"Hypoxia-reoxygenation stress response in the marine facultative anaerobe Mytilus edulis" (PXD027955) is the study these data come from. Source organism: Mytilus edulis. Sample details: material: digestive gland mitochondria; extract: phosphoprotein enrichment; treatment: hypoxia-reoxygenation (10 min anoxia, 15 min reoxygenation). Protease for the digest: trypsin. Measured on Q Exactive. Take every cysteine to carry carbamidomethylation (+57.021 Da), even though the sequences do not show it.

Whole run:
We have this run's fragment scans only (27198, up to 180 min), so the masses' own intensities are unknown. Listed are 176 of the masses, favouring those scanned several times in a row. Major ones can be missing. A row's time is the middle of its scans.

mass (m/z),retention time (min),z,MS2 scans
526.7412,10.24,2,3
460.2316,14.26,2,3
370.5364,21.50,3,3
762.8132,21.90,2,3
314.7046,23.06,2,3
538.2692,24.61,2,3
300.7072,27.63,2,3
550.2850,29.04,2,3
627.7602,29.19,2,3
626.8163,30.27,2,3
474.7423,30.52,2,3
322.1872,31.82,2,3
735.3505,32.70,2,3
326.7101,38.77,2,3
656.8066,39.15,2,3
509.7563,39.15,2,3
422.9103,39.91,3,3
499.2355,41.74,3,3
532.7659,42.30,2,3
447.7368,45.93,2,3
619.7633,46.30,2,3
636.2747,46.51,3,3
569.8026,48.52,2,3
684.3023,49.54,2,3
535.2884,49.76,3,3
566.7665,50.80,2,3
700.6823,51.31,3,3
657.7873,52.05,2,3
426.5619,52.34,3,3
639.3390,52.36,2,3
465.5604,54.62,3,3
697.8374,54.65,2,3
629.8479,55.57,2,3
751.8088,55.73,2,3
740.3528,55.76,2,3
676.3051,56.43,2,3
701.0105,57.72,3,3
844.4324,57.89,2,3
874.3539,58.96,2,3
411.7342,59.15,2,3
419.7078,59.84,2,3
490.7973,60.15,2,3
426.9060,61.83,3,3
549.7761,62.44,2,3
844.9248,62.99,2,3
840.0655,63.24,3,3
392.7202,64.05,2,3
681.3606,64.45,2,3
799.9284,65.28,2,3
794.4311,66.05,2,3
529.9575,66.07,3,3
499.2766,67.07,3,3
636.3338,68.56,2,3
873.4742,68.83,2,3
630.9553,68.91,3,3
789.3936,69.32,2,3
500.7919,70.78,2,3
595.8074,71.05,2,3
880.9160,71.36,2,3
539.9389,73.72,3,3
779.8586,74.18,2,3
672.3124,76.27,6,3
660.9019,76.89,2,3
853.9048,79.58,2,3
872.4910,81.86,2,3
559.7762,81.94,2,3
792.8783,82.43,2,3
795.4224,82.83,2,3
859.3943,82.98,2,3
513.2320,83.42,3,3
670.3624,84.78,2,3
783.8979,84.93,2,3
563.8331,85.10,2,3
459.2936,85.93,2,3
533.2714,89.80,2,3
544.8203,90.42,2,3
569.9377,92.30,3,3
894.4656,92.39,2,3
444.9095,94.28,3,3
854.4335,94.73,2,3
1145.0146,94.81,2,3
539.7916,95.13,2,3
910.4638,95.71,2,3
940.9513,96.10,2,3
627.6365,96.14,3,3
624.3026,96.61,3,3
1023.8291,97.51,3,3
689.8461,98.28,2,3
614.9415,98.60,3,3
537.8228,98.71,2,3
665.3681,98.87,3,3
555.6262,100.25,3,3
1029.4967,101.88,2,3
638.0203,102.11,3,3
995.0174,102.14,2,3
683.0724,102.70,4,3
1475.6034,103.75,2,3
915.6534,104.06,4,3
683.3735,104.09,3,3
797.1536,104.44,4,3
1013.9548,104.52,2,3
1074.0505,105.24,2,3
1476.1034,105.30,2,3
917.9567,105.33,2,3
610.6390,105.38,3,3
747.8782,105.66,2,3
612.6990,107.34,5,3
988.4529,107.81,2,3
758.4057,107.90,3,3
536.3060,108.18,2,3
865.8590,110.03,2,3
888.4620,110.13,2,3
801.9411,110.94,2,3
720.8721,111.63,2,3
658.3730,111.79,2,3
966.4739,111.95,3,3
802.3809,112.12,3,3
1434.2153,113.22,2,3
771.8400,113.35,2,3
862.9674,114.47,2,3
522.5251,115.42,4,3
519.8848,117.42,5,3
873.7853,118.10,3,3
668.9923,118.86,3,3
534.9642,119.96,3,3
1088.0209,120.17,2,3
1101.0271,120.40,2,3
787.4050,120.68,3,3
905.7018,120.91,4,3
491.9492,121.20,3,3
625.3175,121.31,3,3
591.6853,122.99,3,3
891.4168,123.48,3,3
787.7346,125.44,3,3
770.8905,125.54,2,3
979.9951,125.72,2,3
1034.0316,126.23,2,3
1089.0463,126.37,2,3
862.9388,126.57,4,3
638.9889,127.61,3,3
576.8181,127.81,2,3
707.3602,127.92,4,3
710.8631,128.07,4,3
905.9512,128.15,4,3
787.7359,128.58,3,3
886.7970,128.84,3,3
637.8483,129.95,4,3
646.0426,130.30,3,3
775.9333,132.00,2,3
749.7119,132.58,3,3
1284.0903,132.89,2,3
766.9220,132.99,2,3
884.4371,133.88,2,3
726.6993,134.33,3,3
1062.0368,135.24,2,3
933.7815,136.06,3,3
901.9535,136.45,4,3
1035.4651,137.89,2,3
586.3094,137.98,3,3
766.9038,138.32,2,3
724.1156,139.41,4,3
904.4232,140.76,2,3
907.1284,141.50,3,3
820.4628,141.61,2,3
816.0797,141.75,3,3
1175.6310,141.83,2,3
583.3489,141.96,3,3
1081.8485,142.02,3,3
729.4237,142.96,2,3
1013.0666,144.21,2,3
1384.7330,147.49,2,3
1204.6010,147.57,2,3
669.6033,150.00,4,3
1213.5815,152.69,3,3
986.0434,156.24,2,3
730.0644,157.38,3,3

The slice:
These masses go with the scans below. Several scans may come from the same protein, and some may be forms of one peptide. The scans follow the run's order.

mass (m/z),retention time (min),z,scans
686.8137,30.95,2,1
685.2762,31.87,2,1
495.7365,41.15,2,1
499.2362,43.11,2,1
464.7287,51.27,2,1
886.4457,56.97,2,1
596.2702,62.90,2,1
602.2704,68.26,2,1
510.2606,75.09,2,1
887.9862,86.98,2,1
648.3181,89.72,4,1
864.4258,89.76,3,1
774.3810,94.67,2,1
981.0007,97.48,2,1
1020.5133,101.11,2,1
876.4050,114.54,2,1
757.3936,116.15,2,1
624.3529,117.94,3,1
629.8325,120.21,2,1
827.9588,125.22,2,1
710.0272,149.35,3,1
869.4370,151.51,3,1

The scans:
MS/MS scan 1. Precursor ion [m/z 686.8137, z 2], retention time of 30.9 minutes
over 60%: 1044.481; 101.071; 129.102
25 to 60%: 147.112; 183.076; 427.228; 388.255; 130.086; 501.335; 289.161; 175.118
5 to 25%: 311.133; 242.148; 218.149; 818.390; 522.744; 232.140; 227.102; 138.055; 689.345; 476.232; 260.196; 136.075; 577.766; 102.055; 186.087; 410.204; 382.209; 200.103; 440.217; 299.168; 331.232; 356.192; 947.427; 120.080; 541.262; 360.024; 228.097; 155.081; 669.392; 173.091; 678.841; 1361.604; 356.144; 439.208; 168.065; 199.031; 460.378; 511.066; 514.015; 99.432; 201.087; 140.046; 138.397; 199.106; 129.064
Ions assigned: nothing assigned
Ranked matches: no reliable match

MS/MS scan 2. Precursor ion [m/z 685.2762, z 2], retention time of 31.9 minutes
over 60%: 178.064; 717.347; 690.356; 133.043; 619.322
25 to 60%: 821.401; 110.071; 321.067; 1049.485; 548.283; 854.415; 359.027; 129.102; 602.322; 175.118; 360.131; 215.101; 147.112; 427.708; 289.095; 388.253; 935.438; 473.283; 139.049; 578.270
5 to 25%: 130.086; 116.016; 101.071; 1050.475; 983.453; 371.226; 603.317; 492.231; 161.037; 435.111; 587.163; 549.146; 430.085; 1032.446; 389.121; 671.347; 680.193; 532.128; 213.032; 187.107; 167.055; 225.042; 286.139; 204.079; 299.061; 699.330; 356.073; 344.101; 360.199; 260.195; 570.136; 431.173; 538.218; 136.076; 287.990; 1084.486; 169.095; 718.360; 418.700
Ions assigned:
ion	m/z
y(6)	690.36
a(1)	133.04
y(5)	619.32
y(7)	821.40
b(2)	321.07
y(9)	1049.49
y(4)	548.28
y(1)-H2O	129.10
int(NNM)	360.13
y(1)	147.11
y(3)	388.25
y(8)	935.44
y(1)-NH3	130.09
imm Q	101.07
y(3)-NH3	371.23
b(3)	435.11
b(4)	549.15
y(9)-NH3	1032.45
int(CNN)	389.12
b(5)	680.19
b(4)-NH3	532.13
y(2)	260.20
Ranked matches:
#1 CCNNMAACQLK (99%)
Source protein: peptidylprolyl isomerase (MEDL_14787, A0A8S3QSY8)

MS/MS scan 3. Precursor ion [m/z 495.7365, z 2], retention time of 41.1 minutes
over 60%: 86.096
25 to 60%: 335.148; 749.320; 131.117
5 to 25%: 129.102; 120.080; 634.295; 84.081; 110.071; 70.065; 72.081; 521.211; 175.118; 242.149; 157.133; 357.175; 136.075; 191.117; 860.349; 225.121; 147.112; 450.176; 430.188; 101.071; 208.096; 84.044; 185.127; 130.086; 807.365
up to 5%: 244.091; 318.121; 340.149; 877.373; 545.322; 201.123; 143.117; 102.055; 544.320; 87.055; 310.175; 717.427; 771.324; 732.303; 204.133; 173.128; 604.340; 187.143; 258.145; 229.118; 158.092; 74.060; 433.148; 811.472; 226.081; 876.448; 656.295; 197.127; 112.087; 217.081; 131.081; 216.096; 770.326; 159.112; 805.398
Ions assigned:
ion	m/z
imm L/I	86.10
y(2)	335.15
y(6)	749.32
y(5)	634.30
y(4)	521.21
y(1)	175.12
b(2)	242.15
int(LA-CO)	157.13
b(3)	357.18
y(7)-NH3	860.35
b(2)-NH3	225.12
y(3)	450.18
y(7)-H2O 2+	430.19
imm Q	101.07
imm Q-NH3	84.04
int(LA)	185.13
int(QD)	244.09
y(2)-NH3	318.12
b(3)-NH3	340.15
y(7)	877.37
int(DL-CO)	201.12
int(DL)	229.12
y(1)-NH3	158.09
y(3)-NH3	433.15
imm R-NH3	112.09
int(QD-CO)	216.10
Ranked matches:
#1 LQDLADCR (99%)
Source protein: peptidylprolyl isomerase (MEDL_14787, A0A8S3QSY8)

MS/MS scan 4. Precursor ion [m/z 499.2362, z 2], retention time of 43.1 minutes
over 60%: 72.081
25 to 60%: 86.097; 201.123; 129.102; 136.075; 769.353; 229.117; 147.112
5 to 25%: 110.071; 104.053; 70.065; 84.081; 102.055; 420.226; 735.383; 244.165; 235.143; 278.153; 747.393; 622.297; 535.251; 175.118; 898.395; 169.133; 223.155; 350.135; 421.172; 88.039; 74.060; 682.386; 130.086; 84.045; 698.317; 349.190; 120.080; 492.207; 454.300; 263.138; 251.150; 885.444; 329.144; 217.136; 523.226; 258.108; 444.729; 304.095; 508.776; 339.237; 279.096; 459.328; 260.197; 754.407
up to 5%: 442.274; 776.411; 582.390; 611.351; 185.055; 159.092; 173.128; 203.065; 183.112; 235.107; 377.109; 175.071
Ions assigned:
ion	m/z
imm V	72.08
a(2)	201.12
y(1)-H2O	129.10
imm Y	136.08
y(7)	769.35
b(2)	229.12
y(1)	147.11
imm M	104.05
imm K-NH3	84.08
imm E	102.06
y(4)	420.23
y(2)	278.15
y(5)	535.25
y(8)	898.40
int(AYD)	350.14
int(AYDA)	421.17
imm D	88.04
y(1)-NH3	130.09
imm E-H2O	84.05
y(6)	698.32
y(3)	349.19
int(DAA)	258.11
int(YD)	279.10
int(AY)	235.11
Ranked matches:
#1 VEAYDAAMK (99%)
Source protein: peptidylprolyl isomerase (MEDL_14787, A0A8S3QSY8)

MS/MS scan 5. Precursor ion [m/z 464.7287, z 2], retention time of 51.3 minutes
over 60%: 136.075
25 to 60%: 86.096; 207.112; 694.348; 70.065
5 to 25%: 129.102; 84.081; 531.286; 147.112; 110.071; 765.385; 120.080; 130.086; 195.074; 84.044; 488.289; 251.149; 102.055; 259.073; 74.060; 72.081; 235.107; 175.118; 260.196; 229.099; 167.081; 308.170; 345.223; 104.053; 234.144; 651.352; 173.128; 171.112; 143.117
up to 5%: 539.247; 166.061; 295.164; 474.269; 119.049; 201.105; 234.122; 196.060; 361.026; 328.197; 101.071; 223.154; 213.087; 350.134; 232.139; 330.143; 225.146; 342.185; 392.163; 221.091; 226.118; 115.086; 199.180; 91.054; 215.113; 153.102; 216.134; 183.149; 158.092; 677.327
Ions assigned:
ion	m/z
imm Y	136.08
imm L/I	86.10
a(2)	207.11
y(6)	694.35
y(5)	531.29
y(7)	765.39
imm E-H2O	84.04
imm E	102.06
b(2)	235.11
y(1)	175.12
y(3)	345.22
int(LG)	171.11
int(LG-CO)	143.12
y(4)	474.27
y(3)-NH3	328.20
int(YGE)	350.13
y(2)	232.14
int(YG)	221.09
y(2)-NH3	215.11
y(1)-NH3	158.09
y(6)-NH3	677.33
Ranked matches:
#1 YAYGELGR (99%)
Source protein: peptidylprolyl isomerase (MEDL_14787, A0A8S3QSY8)

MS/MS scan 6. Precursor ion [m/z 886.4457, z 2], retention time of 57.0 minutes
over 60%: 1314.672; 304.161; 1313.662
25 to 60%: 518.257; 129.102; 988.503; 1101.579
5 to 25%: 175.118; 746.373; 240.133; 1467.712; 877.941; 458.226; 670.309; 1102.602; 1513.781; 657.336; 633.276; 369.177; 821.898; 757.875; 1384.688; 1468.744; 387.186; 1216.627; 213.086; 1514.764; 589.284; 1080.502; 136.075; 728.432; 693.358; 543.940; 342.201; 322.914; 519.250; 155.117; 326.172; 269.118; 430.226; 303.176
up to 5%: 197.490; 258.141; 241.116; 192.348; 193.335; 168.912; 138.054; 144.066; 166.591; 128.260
Ions assigned:
ion	m/z
y(11) M+1	1314.67
y(2)	304.16
y(11)	1313.66
y(4)	518.26
y(8)	988.50
y(9)	1101.58
y(1)	175.12
y(6)	746.37
b(2)-H2O	240.13
b(13)	1467.71
b(4)	458.23
b(6)	670.31
y(11) 2+	657.34
y(5)	633.28
b(3)-H2O	369.18
y(14) 2+	821.90
y(12)	1384.69
b(3)	387.19
y(10)	1216.63
int(PD)	213.09
int(PDI)	326.17
a(4)	430.23
b(2)	258.14
b(2)-NH3	241.12
Ranked matches:
#1 KEEAPDINKLDVDER picked at isotope +1 (99%)
Source protein: peptidylprolyl isomerase (MEDL_14787, A0A8S3QSY8)

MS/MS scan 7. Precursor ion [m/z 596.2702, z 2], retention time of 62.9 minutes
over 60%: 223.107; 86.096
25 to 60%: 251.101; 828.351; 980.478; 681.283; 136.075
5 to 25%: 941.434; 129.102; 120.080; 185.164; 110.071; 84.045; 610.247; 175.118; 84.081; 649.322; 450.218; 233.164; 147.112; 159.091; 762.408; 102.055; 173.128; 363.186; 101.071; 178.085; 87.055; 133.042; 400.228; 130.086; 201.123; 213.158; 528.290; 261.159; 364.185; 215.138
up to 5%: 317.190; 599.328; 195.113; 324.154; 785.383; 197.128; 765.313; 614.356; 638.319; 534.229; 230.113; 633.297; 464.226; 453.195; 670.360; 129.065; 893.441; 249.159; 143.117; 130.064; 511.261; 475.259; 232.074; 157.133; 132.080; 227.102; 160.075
Ions assigned:
ion	m/z
a(2)	223.11
imm L/I	86.10
b(2)	251.10
y(7)	828.35
y(6)	681.28
imm Y	136.08
y(8)	941.43
y(1)-H2O	129.10
imm F	120.08
imm E-H2O	84.05
y(5)	610.25
imm K-NH3	84.08
y(4)	450.22
int(LF-CO)	233.16
y(1)	147.11
imm E	102.06
y(3)	363.19
imm C(cam)	133.04
y(1)-NH3	130.09
int(LF)	261.16
b(3)	364.19
int(AC)	232.07
Ranked matches:
#1 SYLFACSSEK (99%)
Source protein: SH3BP2 (MEDL_64307, A0A8S3V4Z8)
Apparently also in the isolation window: VISMISNVSSR/2 at m/z 596.82, with y(1) 175.12, b(2) 213.16, y(6) 649.32, y(7) 762.41, y(8) 893.44, y(9) 980.48

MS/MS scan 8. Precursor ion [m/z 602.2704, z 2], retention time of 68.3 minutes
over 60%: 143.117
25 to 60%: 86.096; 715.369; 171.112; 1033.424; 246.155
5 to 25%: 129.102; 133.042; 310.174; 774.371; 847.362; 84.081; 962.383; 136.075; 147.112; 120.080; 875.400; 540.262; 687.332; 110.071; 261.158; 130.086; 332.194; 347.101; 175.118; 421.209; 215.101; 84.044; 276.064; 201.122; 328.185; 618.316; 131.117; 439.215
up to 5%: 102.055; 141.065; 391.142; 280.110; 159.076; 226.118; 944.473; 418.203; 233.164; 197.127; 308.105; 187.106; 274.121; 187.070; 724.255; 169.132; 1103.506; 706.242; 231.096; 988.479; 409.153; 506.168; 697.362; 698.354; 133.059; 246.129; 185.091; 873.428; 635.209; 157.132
Ions assigned:
ion	m/z
a(2)	143.12
b(2)	171.11
y(8)	1033.42
y(1)-H2O	129.10
imm C(cam)	133.04
y(2)	310.17
y(6)	847.36
imm K-NH3	84.08
y(7)	962.38
imm Y	136.08
y(1)	147.11
imm F	120.08
y(4)	540.26
y(5)	687.33
y(1)-NH3	130.09
int(ADC)	347.10
y(3)-H2O	421.21
imm E-H2O	84.04
int(DC)	276.06
y(3)	439.22
imm E	102.06
int(CFT-H2O)	391.14
int(CF-CO)	280.11
int(AD-CO)	159.08
int(CF)	308.11
int(AD)	187.07
int(TE)	231.10
int(CFT)	409.15
Ranked matches:
#1 AVADCFTEYK (99%)
Source protein: ATPeV0D (MEDL_1625, A0A8S3PWX2)

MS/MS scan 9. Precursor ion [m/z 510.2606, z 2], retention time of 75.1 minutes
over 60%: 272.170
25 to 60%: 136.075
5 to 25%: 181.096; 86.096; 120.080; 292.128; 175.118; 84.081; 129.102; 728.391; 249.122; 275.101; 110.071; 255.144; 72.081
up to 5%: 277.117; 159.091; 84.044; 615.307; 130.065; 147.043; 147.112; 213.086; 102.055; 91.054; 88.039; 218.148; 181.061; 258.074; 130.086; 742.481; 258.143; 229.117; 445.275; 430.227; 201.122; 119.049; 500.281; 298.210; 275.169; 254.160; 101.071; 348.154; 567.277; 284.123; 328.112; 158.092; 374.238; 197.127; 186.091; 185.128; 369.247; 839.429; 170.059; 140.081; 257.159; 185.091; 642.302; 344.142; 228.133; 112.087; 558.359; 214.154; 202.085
Ions assigned:
ion	m/z
y(2)	272.17
imm Y	136.08
imm L/I	86.10
b(2)	292.13
y(1)	175.12
y(6)	728.39
b(2)-NH3	275.10
y(2)-NH3	255.14
imm Q-NH3	84.04
y(5)	615.31
int(DP)	213.09
imm D	88.04
int(ID)	229.12
int(ID-CO)	201.12
y(4)	500.28
y(2)-H2O	254.16
imm Q	101.07
y(1)-NH3	158.09
y(7)-NH3	839.43
int(DP-CO)	185.09
int(DLD)	344.14
imm R-NH3	112.09
Ranked matches:
#1 YQIDLDPR (99%)
Source protein: non-specific serine/threonine protein kinase (MEDL_64038, A0A8S3VCH1)

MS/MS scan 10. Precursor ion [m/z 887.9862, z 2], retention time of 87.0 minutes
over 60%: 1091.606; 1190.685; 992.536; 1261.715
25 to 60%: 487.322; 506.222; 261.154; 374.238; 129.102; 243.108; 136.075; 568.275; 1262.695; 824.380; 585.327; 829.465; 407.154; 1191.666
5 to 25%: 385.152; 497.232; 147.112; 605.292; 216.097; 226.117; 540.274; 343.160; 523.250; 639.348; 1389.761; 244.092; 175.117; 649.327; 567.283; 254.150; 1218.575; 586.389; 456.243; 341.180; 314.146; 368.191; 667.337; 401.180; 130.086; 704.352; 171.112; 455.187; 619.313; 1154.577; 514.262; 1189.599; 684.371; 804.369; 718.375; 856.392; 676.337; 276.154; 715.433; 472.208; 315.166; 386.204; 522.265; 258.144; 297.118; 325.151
Ions assigned:
ion	m/z
y(9)	1091.61
y(10)	1190.69
y(8)	992.54
y(11)	1261.72
y(4)	487.32
int(VYNE)	506.22
y(2)	261.15
y(3)	374.24
y(1)-H2O	129.10
int(NQ)	243.11
imm Y	136.08
b(6)-NH3	568.28
y(7)	829.47
int(YNE)	407.15
b(5)-NH3	497.23
y(1)	147.11
int(TN)	216.10
int(NEV)	343.16
y(12)	1389.76
int(NE)	244.09
b(6)-H2O	567.28
b(3)-H2O	254.15
y(5)	586.39
int(NEVL)	456.24
int(NQA)	314.15
b(4)-H2O	368.19
b(7)-NH3	667.34
int(GTNQ)	401.18
y(1)-NH3	130.09
b(2)	171.11
b(5)	514.26
b(7)	684.37
y(6)	715.43
b(4)	386.20
int(NEV-H2O)	325.15
Ranked matches:
#1 LGTNQAVVYNEVLLNK (99%)
Source protein: C1QL (MEDL_38310, A0A8S3T3R8)

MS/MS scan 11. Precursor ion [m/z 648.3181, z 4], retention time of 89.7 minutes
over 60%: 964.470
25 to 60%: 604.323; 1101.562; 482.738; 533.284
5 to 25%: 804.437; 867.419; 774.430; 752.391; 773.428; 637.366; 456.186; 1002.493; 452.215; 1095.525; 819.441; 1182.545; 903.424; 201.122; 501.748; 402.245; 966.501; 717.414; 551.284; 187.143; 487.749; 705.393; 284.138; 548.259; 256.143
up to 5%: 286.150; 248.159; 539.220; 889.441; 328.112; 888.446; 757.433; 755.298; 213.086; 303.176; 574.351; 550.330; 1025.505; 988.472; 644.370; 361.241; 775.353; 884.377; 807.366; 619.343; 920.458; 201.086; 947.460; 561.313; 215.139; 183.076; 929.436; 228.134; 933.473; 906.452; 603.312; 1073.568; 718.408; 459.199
Ions assigned:
ion	m/z
y(5)	604.32
b(10)	1101.56
y(4)	533.28
y(7)	804.44
int(PWGD)	456.19
b(9)	1002.49
b(8) 2+	452.22
b(8)	903.42
b(9) 2+	501.75
y(3)	402.25
y(6)	717.41
b(10) 2+	551.28
y(2)-NH3	286.15
y(2)	303.18
y(8)	933.47
a(10)	1073.57
Ranked matches:
#1 IGLCHGHQVVPWGDTESLAMVQR (99%)
Source protein: Vacuolar protein sorting-associated protein 29 (MEDL_41034, A0A8S3TBR9)

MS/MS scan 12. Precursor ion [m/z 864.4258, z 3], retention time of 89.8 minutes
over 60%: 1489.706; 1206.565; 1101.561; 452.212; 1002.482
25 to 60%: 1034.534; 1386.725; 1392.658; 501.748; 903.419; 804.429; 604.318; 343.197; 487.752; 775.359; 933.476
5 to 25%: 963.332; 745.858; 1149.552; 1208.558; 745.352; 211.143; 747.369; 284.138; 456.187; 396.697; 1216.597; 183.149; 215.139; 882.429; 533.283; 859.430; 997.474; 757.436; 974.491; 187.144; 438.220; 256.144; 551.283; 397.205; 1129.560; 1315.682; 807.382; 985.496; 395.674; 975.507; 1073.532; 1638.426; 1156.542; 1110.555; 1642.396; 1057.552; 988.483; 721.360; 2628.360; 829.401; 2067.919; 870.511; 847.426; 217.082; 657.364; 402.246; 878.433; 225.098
Ions assigned:
ion	m/z
y(13)	1489.71
y(11)	1206.57
b(10)	1101.56
b(8) 2+	452.21
b(9)	1002.48
y(9)	1034.53
y(12)	1392.66
b(9) 2+	501.75
b(8)	903.42
y(7)	804.43
y(5)	604.32
b(7)	775.36
y(8)	933.48
y(13) 2+ M+1	745.86
y(10)	1149.55
b(22) 2+	1208.56
y(13) 2+	745.35
a(7)	747.37
int(PW)	284.14
int(PWGD)	456.19
y(4)	533.28
a(9)	974.49
int(PW-CO)	256.14
b(10) 2+	551.28
y(21) 3+	807.38
b(13) 2+	721.36
b(15) 2+	829.40
int(DT)	217.08
y(3)	402.25
Ranked matches:
#1 IGLCHGHQVVPWGDTESLAMVQR picked at isotope +1 (99%)
Source protein: Vacuolar protein sorting-associated protein 29 (MEDL_41034, A0A8S3TBR9)

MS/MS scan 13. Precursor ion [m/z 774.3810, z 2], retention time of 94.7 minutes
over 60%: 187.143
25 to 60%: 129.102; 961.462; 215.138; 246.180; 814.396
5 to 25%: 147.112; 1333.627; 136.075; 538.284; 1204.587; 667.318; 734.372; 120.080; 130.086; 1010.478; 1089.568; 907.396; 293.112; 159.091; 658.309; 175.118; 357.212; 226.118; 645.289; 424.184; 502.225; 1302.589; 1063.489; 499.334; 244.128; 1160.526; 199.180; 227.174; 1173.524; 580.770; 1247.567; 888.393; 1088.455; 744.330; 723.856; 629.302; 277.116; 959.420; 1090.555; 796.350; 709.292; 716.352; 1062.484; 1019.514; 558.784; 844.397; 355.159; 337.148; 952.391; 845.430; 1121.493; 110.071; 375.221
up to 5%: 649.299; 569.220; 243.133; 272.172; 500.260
Ions assigned:
ion	m/z
a(2)	187.14
y(1)-H2O	129.10
y(7)	961.46
b(2)	215.14
y(2)	246.18
y(6)	814.40
y(1)	147.11
y(10)	1333.63
imm Y	136.08
y(4)	538.28
y(9)	1204.59
y(5)	667.32
b(6)	734.37
imm F	120.08
y(1)-NH3	130.09
b(8)	1010.48
y(8)	1089.57
int(EY)	293.11
y(10)-H2O 2+	658.31
y(3)-H2O	357.21
int(FFE)	424.18
b(10)	1302.59
int(DK)	244.13
y(11) 2+	723.86
int(FE)	277.12
b(6)-H2O	716.35
y(3)	375.22
int(FEYE)	569.22
int(LE)	243.13
Ranked matches:
#1 TLEDKFFEYEVK (99%)
Source protein: ATPeV0D (MEDL_1625, A0A8S3PWX2)

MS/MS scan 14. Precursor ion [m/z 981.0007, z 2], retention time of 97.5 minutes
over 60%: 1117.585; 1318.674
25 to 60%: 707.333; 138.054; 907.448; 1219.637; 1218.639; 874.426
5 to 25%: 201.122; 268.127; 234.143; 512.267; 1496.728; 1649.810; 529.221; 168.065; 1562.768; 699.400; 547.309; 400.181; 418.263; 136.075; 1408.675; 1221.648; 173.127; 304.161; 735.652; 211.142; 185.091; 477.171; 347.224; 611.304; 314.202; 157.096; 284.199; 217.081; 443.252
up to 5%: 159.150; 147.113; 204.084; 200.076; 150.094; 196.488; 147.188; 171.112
Ions assigned:
ion	m/z
y(10)	1117.59
y(6)	707.33
y(8)	907.45
y(11) M+1	1219.64
y(11)	1218.64
int(LS)	201.12
y(2)	234.14
y(15)	1649.81
int(PSTNE)	529.22
y(14)	1562.77
y(5)	547.31
int(PSTN)	400.18
y(4)	418.26
int(LS-CO)	173.13
int(PL)	211.14
int(PS)	185.09
y(3)	347.22
int(PS-CO)	157.10
a(3)	284.20
y(1)	147.11
Ranked matches:
#1 LTPSTNETPLSLCEALSK (99%)
Source protein: Nitric oxide synthase 1 (MEDL_64768, A0A8S3VI22)

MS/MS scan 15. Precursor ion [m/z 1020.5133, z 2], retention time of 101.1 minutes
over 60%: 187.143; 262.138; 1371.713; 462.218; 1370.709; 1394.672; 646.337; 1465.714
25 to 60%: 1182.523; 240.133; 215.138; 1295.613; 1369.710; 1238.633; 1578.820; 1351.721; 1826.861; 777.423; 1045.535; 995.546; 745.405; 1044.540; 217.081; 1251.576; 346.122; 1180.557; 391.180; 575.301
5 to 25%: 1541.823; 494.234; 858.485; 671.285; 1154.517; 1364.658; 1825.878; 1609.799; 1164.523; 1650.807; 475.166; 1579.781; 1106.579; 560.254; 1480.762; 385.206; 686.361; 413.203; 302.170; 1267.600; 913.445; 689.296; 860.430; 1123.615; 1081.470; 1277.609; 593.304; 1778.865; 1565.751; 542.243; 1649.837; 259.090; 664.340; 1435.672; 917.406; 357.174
Ions assigned:
ion	m/z
a(2)	187.14
y(2)	262.14
y(4)	462.22
b(12)	1394.67
y(6)	646.34
b(13)	1465.71
b(10)	1182.52
b(2)	215.14
b(11)	1295.61
y(11)	1238.63
y(12)	1351.72
y(9)	995.55
y(7)	745.41
int(SE)	217.08
int(SEE)	346.12
y(3)	391.18
y(5)	575.30
int(IDQH)	494.23
y(8)	858.49
b(6)-H2O	671.29
y(16)	1825.88
y(14)	1609.80
b(10)-H2O	1164.52
int(SEEE)	475.17
y(10)-NH3	1106.58
b(5)	560.25
y(13)	1480.76
int(AIAE)	385.21
b(4)-H2O	413.20
b(3)	302.17
y(16) 2+	913.45
b(6)	689.30
y(10)	1123.62
b(16)	1778.87
b(5)-H2O	542.24
b(15)	1649.84
int(EE)	259.09
b(8)	917.41
int(IDQ)	357.17
Ranked matches:
#1 TLSEEEIDQHLVAIAEKD (99%)
Source protein: Proteasome subunit alpha type (MEDL_52986, A0A8S3UDH9)

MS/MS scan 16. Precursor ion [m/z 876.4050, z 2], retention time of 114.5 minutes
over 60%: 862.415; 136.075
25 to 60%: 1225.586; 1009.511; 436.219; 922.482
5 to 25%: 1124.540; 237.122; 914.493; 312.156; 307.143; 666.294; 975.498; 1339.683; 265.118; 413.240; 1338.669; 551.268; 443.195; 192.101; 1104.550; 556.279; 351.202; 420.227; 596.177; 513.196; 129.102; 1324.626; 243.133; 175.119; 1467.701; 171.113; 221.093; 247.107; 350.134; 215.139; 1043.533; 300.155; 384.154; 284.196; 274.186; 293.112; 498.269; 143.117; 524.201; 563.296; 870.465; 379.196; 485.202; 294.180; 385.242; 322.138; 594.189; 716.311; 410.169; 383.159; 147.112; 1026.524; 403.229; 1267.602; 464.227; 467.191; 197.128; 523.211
Ions assigned:
ion	m/z
y(7)	862.42
imm Y	136.08
a(2)	237.12
int(PVD)	312.16
y(2)	307.14
y(5)	666.29
y(8)	975.50
b(2)	265.12
y(4)	551.27
int(PVDM)	443.20
y(9)	1104.55
int(PVDML)	556.28
y(3)	420.23
int(YGYE)	513.20
y(1)-H2O	129.10
y(11)	1324.63
b(2)-H2O	247.11
int(GYE)	350.13
int(YGY)	384.15
b(4)	485.20
int(TYG)	322.14
int(PVDMLC)	716.31
b(3)-H2O	410.17
y(1)	147.11
y(10)	1267.60
b(4)-H2O	467.19
Ranked matches:
#1 YTYGYEIPVDMLCK (99%)
Source protein: Proteasome subunit alpha type (MEDL_52986, A0A8S3UDH9)
Apparently also in the isolation window: IGIEITDSPYVVASMR/2 at m/z 875.96, with b(2) 171.11, y(1) 175.12, b(3) 284.20, b(4) 413.24, y(4) 464.23, y(5) 563.30, y(8) 922.48, y(9) 1009.51, y(10) 1124.54, y(11) 1225.59, y(12) 1338.67

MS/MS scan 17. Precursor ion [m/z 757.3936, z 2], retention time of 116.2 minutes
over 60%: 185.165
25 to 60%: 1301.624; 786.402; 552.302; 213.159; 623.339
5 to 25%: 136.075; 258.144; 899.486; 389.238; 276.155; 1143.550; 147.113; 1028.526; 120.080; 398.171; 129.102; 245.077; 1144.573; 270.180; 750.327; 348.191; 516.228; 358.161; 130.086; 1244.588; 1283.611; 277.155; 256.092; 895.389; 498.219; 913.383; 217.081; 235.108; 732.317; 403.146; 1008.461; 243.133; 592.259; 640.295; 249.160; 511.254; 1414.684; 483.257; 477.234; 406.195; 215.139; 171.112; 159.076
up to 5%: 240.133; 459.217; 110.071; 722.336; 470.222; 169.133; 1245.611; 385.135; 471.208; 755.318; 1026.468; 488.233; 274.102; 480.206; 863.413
Ions assigned:
ion	m/z
a(2)	185.17
y(11)	1301.62
y(6)	786.40
y(4)	552.30
b(2)	213.16
y(5)	623.34
imm Y	136.08
y(2)-H2O	258.14
y(7)	899.49
y(3)	389.24
y(2)	276.16
y(9)	1143.55
y(1)	147.11
y(8)	1028.53
int(YAY)	398.17
y(1)-H2O	129.10
int(DE)	245.08
b(3)	270.18
int(LYA)	348.19
int(DEL)	358.16
y(1)-NH3	130.09
y(11)-H2O	1283.61
int(LY)	277.16
int(GTD-H2O)	256.09
int(TD)	217.08
int(YA)	235.11
int(GTDE)	403.15
int(EL)	243.13
int(LY-CO)	249.16
int(LYAY)	511.25
int(ELYA)	477.23
int(ELY)	406.20
int(EL-CO)	215.14
int(LG)	171.11
int(GT)	159.08
int(GTD)	274.10
Ranked matches:
#1 VLGTDELYAYIEK (99%)
Source protein: non-specific serine/threonine protein kinase (MEDL_64038, A0A8S3VCH1)

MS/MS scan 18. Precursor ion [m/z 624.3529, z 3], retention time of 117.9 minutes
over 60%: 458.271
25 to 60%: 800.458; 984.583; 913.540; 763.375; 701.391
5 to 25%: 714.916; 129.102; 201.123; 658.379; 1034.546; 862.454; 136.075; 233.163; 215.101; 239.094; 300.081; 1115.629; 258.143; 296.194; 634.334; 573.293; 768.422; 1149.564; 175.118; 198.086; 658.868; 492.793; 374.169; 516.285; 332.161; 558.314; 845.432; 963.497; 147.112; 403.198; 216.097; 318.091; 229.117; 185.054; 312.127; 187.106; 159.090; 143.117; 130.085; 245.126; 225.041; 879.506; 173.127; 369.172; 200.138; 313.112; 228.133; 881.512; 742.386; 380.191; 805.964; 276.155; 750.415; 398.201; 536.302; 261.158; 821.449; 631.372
Ions assigned:
ion	m/z
y(4)	458.27
y(7)	800.46
y(9)	984.58
y(8)	913.54
y(6)	701.39
y(13) 2+	714.92
int(IS)	201.12
y(12) 2+	658.38
y(10)	1115.63
y(5)	573.29
y(1)	175.12
b(3)-H2O	198.09
y(9) 2+	492.79
int(SLM)	332.16
y(10) 2+	558.31
int(SLMA)	403.20
b(3)	216.10
b(4)-H2O	312.13
int(VS)	187.11
y(2)-NH3	245.13
int(IS-CO)	173.13
int(NI-CO)	200.14
b(4)-NH3	313.11
int(NI)	228.13
Ranked matches:
#1 GGTNIISLMAIVKDPVSR (99%)
Source protein: non-specific serine/threonine protein kinase (MEDL_64038, A0A8S3VCH1)

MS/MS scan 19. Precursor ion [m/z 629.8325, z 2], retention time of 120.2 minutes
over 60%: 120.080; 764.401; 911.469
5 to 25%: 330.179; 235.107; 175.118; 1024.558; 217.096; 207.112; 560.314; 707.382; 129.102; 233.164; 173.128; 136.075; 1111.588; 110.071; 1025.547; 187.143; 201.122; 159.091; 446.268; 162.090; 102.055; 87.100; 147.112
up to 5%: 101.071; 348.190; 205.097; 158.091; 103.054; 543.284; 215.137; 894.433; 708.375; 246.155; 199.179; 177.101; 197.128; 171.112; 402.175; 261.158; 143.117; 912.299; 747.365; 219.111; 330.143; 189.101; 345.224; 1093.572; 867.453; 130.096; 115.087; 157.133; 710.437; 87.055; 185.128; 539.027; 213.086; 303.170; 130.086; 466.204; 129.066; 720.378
Ions assigned:
ion	m/z
imm F	120.08
y(7)	764.40
y(8)	911.47
b(3)-H2O	330.18
b(2)	235.11
y(1)	175.12
y(9)	1024.56
b(2)-H2O	217.10
a(2)	207.11
y(5)	560.31
y(6)	707.38
int(LF-CO)	233.16
int(SL-CO)	173.13
y(10)	1111.59
int(SL)	201.12
y(4)	446.27
b(3)	348.19
int(FG)	205.10
y(1)-NH3	158.09
y(5)-NH3	543.28
y(2)	246.16
int(FG-CO)	177.10
int(VA)	171.11
int(LF)	261.16
int(VA-CO)	143.12
y(3)	345.22
y(10)-H2O	1093.57
imm N	87.06
int(FGFN)	466.20
Ranked matches:
#1 FSLFGFNTVAR (99%)
Source protein: SH3BP2 (MEDL_64307, A0A8S3V4Z8)

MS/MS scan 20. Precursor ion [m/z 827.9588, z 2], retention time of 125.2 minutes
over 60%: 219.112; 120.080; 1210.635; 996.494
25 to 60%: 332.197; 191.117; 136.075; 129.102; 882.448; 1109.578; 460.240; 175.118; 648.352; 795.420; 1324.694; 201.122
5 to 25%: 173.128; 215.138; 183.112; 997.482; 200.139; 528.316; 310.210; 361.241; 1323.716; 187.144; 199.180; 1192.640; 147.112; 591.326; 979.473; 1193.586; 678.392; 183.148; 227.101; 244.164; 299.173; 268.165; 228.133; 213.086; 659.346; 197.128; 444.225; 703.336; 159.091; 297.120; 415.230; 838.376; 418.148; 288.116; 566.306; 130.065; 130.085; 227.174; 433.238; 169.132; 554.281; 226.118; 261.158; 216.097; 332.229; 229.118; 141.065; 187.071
Ions assigned:
ion	m/z
b(2)	219.11
imm F	120.08
y(11)	1210.64
y(9)	996.49
b(3)	332.20
a(2)	191.12
y(1)-H2O	129.10
y(8)	882.45
y(10)	1109.58
y(6)	648.35
y(7)	795.42
int(IT)	215.14
int(IN-CO)	200.14
b(5)-H2O	528.32
y(3)	361.24
y(12)	1323.72
int(IT-CO)	187.14
int(II-CO)	199.18
y(1)	147.11
y(5)	591.33
y(9)-NH3	979.47
y(11)-NH3	1193.59
int(IN)	228.13
int(IT-H2O)	197.13
int(GTE)	288.12
y(1)-NH3	130.09
int(II)	227.17
int(FI)	261.16
Ranked matches:
#1 AFIITINSFGTELTK (99%)
Source protein: ATPeV0D (MEDL_1625, A0A8S3PWX2)

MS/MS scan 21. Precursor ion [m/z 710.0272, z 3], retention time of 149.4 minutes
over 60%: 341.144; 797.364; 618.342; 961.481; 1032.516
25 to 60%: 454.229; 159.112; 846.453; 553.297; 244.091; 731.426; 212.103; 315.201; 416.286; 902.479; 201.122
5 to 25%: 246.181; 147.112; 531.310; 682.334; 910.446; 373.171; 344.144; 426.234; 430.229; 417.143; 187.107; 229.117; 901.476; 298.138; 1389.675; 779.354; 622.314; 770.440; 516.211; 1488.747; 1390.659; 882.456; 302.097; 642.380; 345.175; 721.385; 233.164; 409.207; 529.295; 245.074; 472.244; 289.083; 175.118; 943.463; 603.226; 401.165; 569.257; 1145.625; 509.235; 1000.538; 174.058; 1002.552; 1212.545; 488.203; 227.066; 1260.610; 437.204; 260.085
Ions assigned:
ion	m/z
int(PNE)	341.14
y(6)	618.34
y(9)	961.48
y(10)	1032.52
int(PNEI)	454.23
a(2)	159.11
y(8)	846.45
int(PNEIV)	553.30
int(NE)	244.09
y(7)	731.43
int(PN)	212.10
y(4)	416.29
int(IS)	201.12
y(2)	246.18
y(1)	147.11
y(5)	531.31
int(PNEIVE)	682.33
int(ISDG)	373.17
int(VED)	344.14
b(2)	187.11
int(VE)	229.12
y(13)	1389.68
b(6)-H2O	622.31
y(14)	1488.75
int(ADD)	302.10
b(7)-H2O	721.39
int(ED)	245.07
y(9)-H2O 2+	472.24
y(9)-H2O	943.46
b(5)-H2O	509.24
int(ED-H2O)	227.07
y(12)	1260.61
int(SDG)	260.09
Ranked matches:
#1 SVPNEIVEDIADDISDGIVK (99%)
Source protein: peptidylprolyl isomerase (MEDL_14787, A0A8S3QSY8)

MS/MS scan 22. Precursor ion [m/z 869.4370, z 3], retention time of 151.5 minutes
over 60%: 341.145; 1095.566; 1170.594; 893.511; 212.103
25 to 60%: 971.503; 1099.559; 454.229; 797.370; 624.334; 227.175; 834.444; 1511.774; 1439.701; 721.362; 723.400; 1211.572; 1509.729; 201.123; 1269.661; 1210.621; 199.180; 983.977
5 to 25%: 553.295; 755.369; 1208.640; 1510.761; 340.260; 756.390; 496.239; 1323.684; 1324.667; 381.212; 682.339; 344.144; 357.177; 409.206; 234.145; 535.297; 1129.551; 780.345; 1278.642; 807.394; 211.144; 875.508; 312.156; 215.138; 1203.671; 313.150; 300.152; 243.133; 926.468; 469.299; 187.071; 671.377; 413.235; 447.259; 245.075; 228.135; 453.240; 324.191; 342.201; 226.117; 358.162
Ions assigned:
ion	m/z
int(PNE)	341.15
y(10)	1095.57
y(8)	893.51
int(PNEI)	454.23
y(5)	624.33
y(6)	723.40
y(14)	1509.73
int(PNEIV)	553.30
y(14) 2+	755.37
y(11)	1208.64
y(4)	496.24
y(12)	1323.68
y(3)	381.21
int(PNEIVE)	682.34
int(VED)	344.14
int(NEI)	357.18
y(2)	234.15
y(8)-H2O	875.51
int(DIA)	300.15
y(8) 2+	447.26
int(EIV-H2O)	324.19
int(EIV)	342.20
int(EDI)	358.16
Ranked matches:
#1 SVPNEIVEDIADDISDGIVKDFSK picked at isotope +1 (85%)
Source protein: peptidylprolyl isomerase (MEDL_14787, A0A8S3QSY8)

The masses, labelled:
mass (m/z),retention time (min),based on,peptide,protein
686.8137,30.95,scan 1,unassigned,-
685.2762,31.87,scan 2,CCNNMAACQLK,peptidylprolyl isomerase (A0A8S3QSY8)
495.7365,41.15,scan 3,LQDLADCR,peptidylprolyl isomerase (A0A8S3QSY8)
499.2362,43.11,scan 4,VEAYDAAMK,peptidylprolyl isomerase (A0A8S3QSY8)
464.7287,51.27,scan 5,YAYGELGR,peptidylprolyl isomerase (A0A8S3QSY8)
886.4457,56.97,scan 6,KEEAPDINKLDVDER picked at isotope +1,peptidylprolyl isomerase (A0A8S3QSY8)
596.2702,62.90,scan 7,SYLFACSSEK,SH3BP2 (A0A8S3V4Z8)
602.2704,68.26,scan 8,AVADCFTEYK,ATPeV0D (A0A8S3PWX2)
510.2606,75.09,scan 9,YQIDLDPR,non-specific serine/threonine protein kinase (A0A8S3VCH1)
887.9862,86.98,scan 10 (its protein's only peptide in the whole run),LGTNQAVVYNEVLLNK,C1QL (A0A8S3T3R8) (rests on one peptide)
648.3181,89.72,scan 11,IGLCHGHQVVPWGDTESLAMVQR,Vacuolar protein sorting-associated protein 29 (A0A8S3TBR9)
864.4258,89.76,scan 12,IGLCHGHQVVPWGDTESLAMVQR picked at isotope +1,Vacuolar protein sorting-associated protein 29 (A0A8S3TBR9)
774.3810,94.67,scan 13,TLEDKFFEYEVK,ATPeV0D (A0A8S3PWX2)
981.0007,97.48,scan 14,LTPSTNETPLSLCEALSK,Nitric oxide synthase 1 (A0A8S3VI22)
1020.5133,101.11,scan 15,TLSEEEIDQHLVAIAEKD,Proteasome subunit alpha type (A0A8S3UDH9)
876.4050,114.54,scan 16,YTYGYEIPVDMLCK,Proteasome subunit alpha type (A0A8S3UDH9)
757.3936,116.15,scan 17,VLGTDELYAYIEK,non-specific serine/threonine protein kinase (A0A8S3VCH1)
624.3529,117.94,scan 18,GGTNIISLMAIVKDPVSR,non-specific serine/threonine protein kinase (A0A8S3VCH1)
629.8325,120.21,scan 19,FSLFGFNTVAR,SH3BP2 (A0A8S3V4Z8)
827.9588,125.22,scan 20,AFIITINSFGTELTK,ATPeV0D (A0A8S3PWX2)
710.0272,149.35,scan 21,SVPNEIVEDIADDISDGIVK,peptidylprolyl isomerase (A0A8S3QSY8)
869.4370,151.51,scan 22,SVPNEIVEDIADDISDGIVKDFSK picked at isotope +1,peptidylprolyl isomerase (A0A8S3QSY8)

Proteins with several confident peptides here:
- Scans 2, 3, 4, 5, 6, 21 and 22: 7 peptides of peptidylprolyl isomerase (MEDL_14787, A0A8S3QSY8). These scans cover residues 115-138, 323-330, 349-363, 409-416 and 419-438 of its 559 residues.
- Scans 7 and 19: 2 peptides of SH3BP2 (MEDL_64307, A0A8S3V4Z8). These scans cover residues 72-82 and 107-116 of its 429 residues.
- Scans 8, 13 and 20: 3 peptides of ATPeV0D (MEDL_1625, A0A8S3PWX2). These scans cover residues 149-163, 195-204 and 218-229 of its 280 residues.
- Scans 9, 17 and 18: 3 peptides of non-specific serine/threonine protein kinase (MEDL_64038, A0A8S3VCH1). These scans cover residues 88-105 and 246-266 of its 388 residues.
- Scans 15 and 16: 2 peptides of Proteasome subunit alpha type (MEDL_52986, A0A8S3UDH9). These scans cover residues 103-116 and 229-246 of its 246 residues.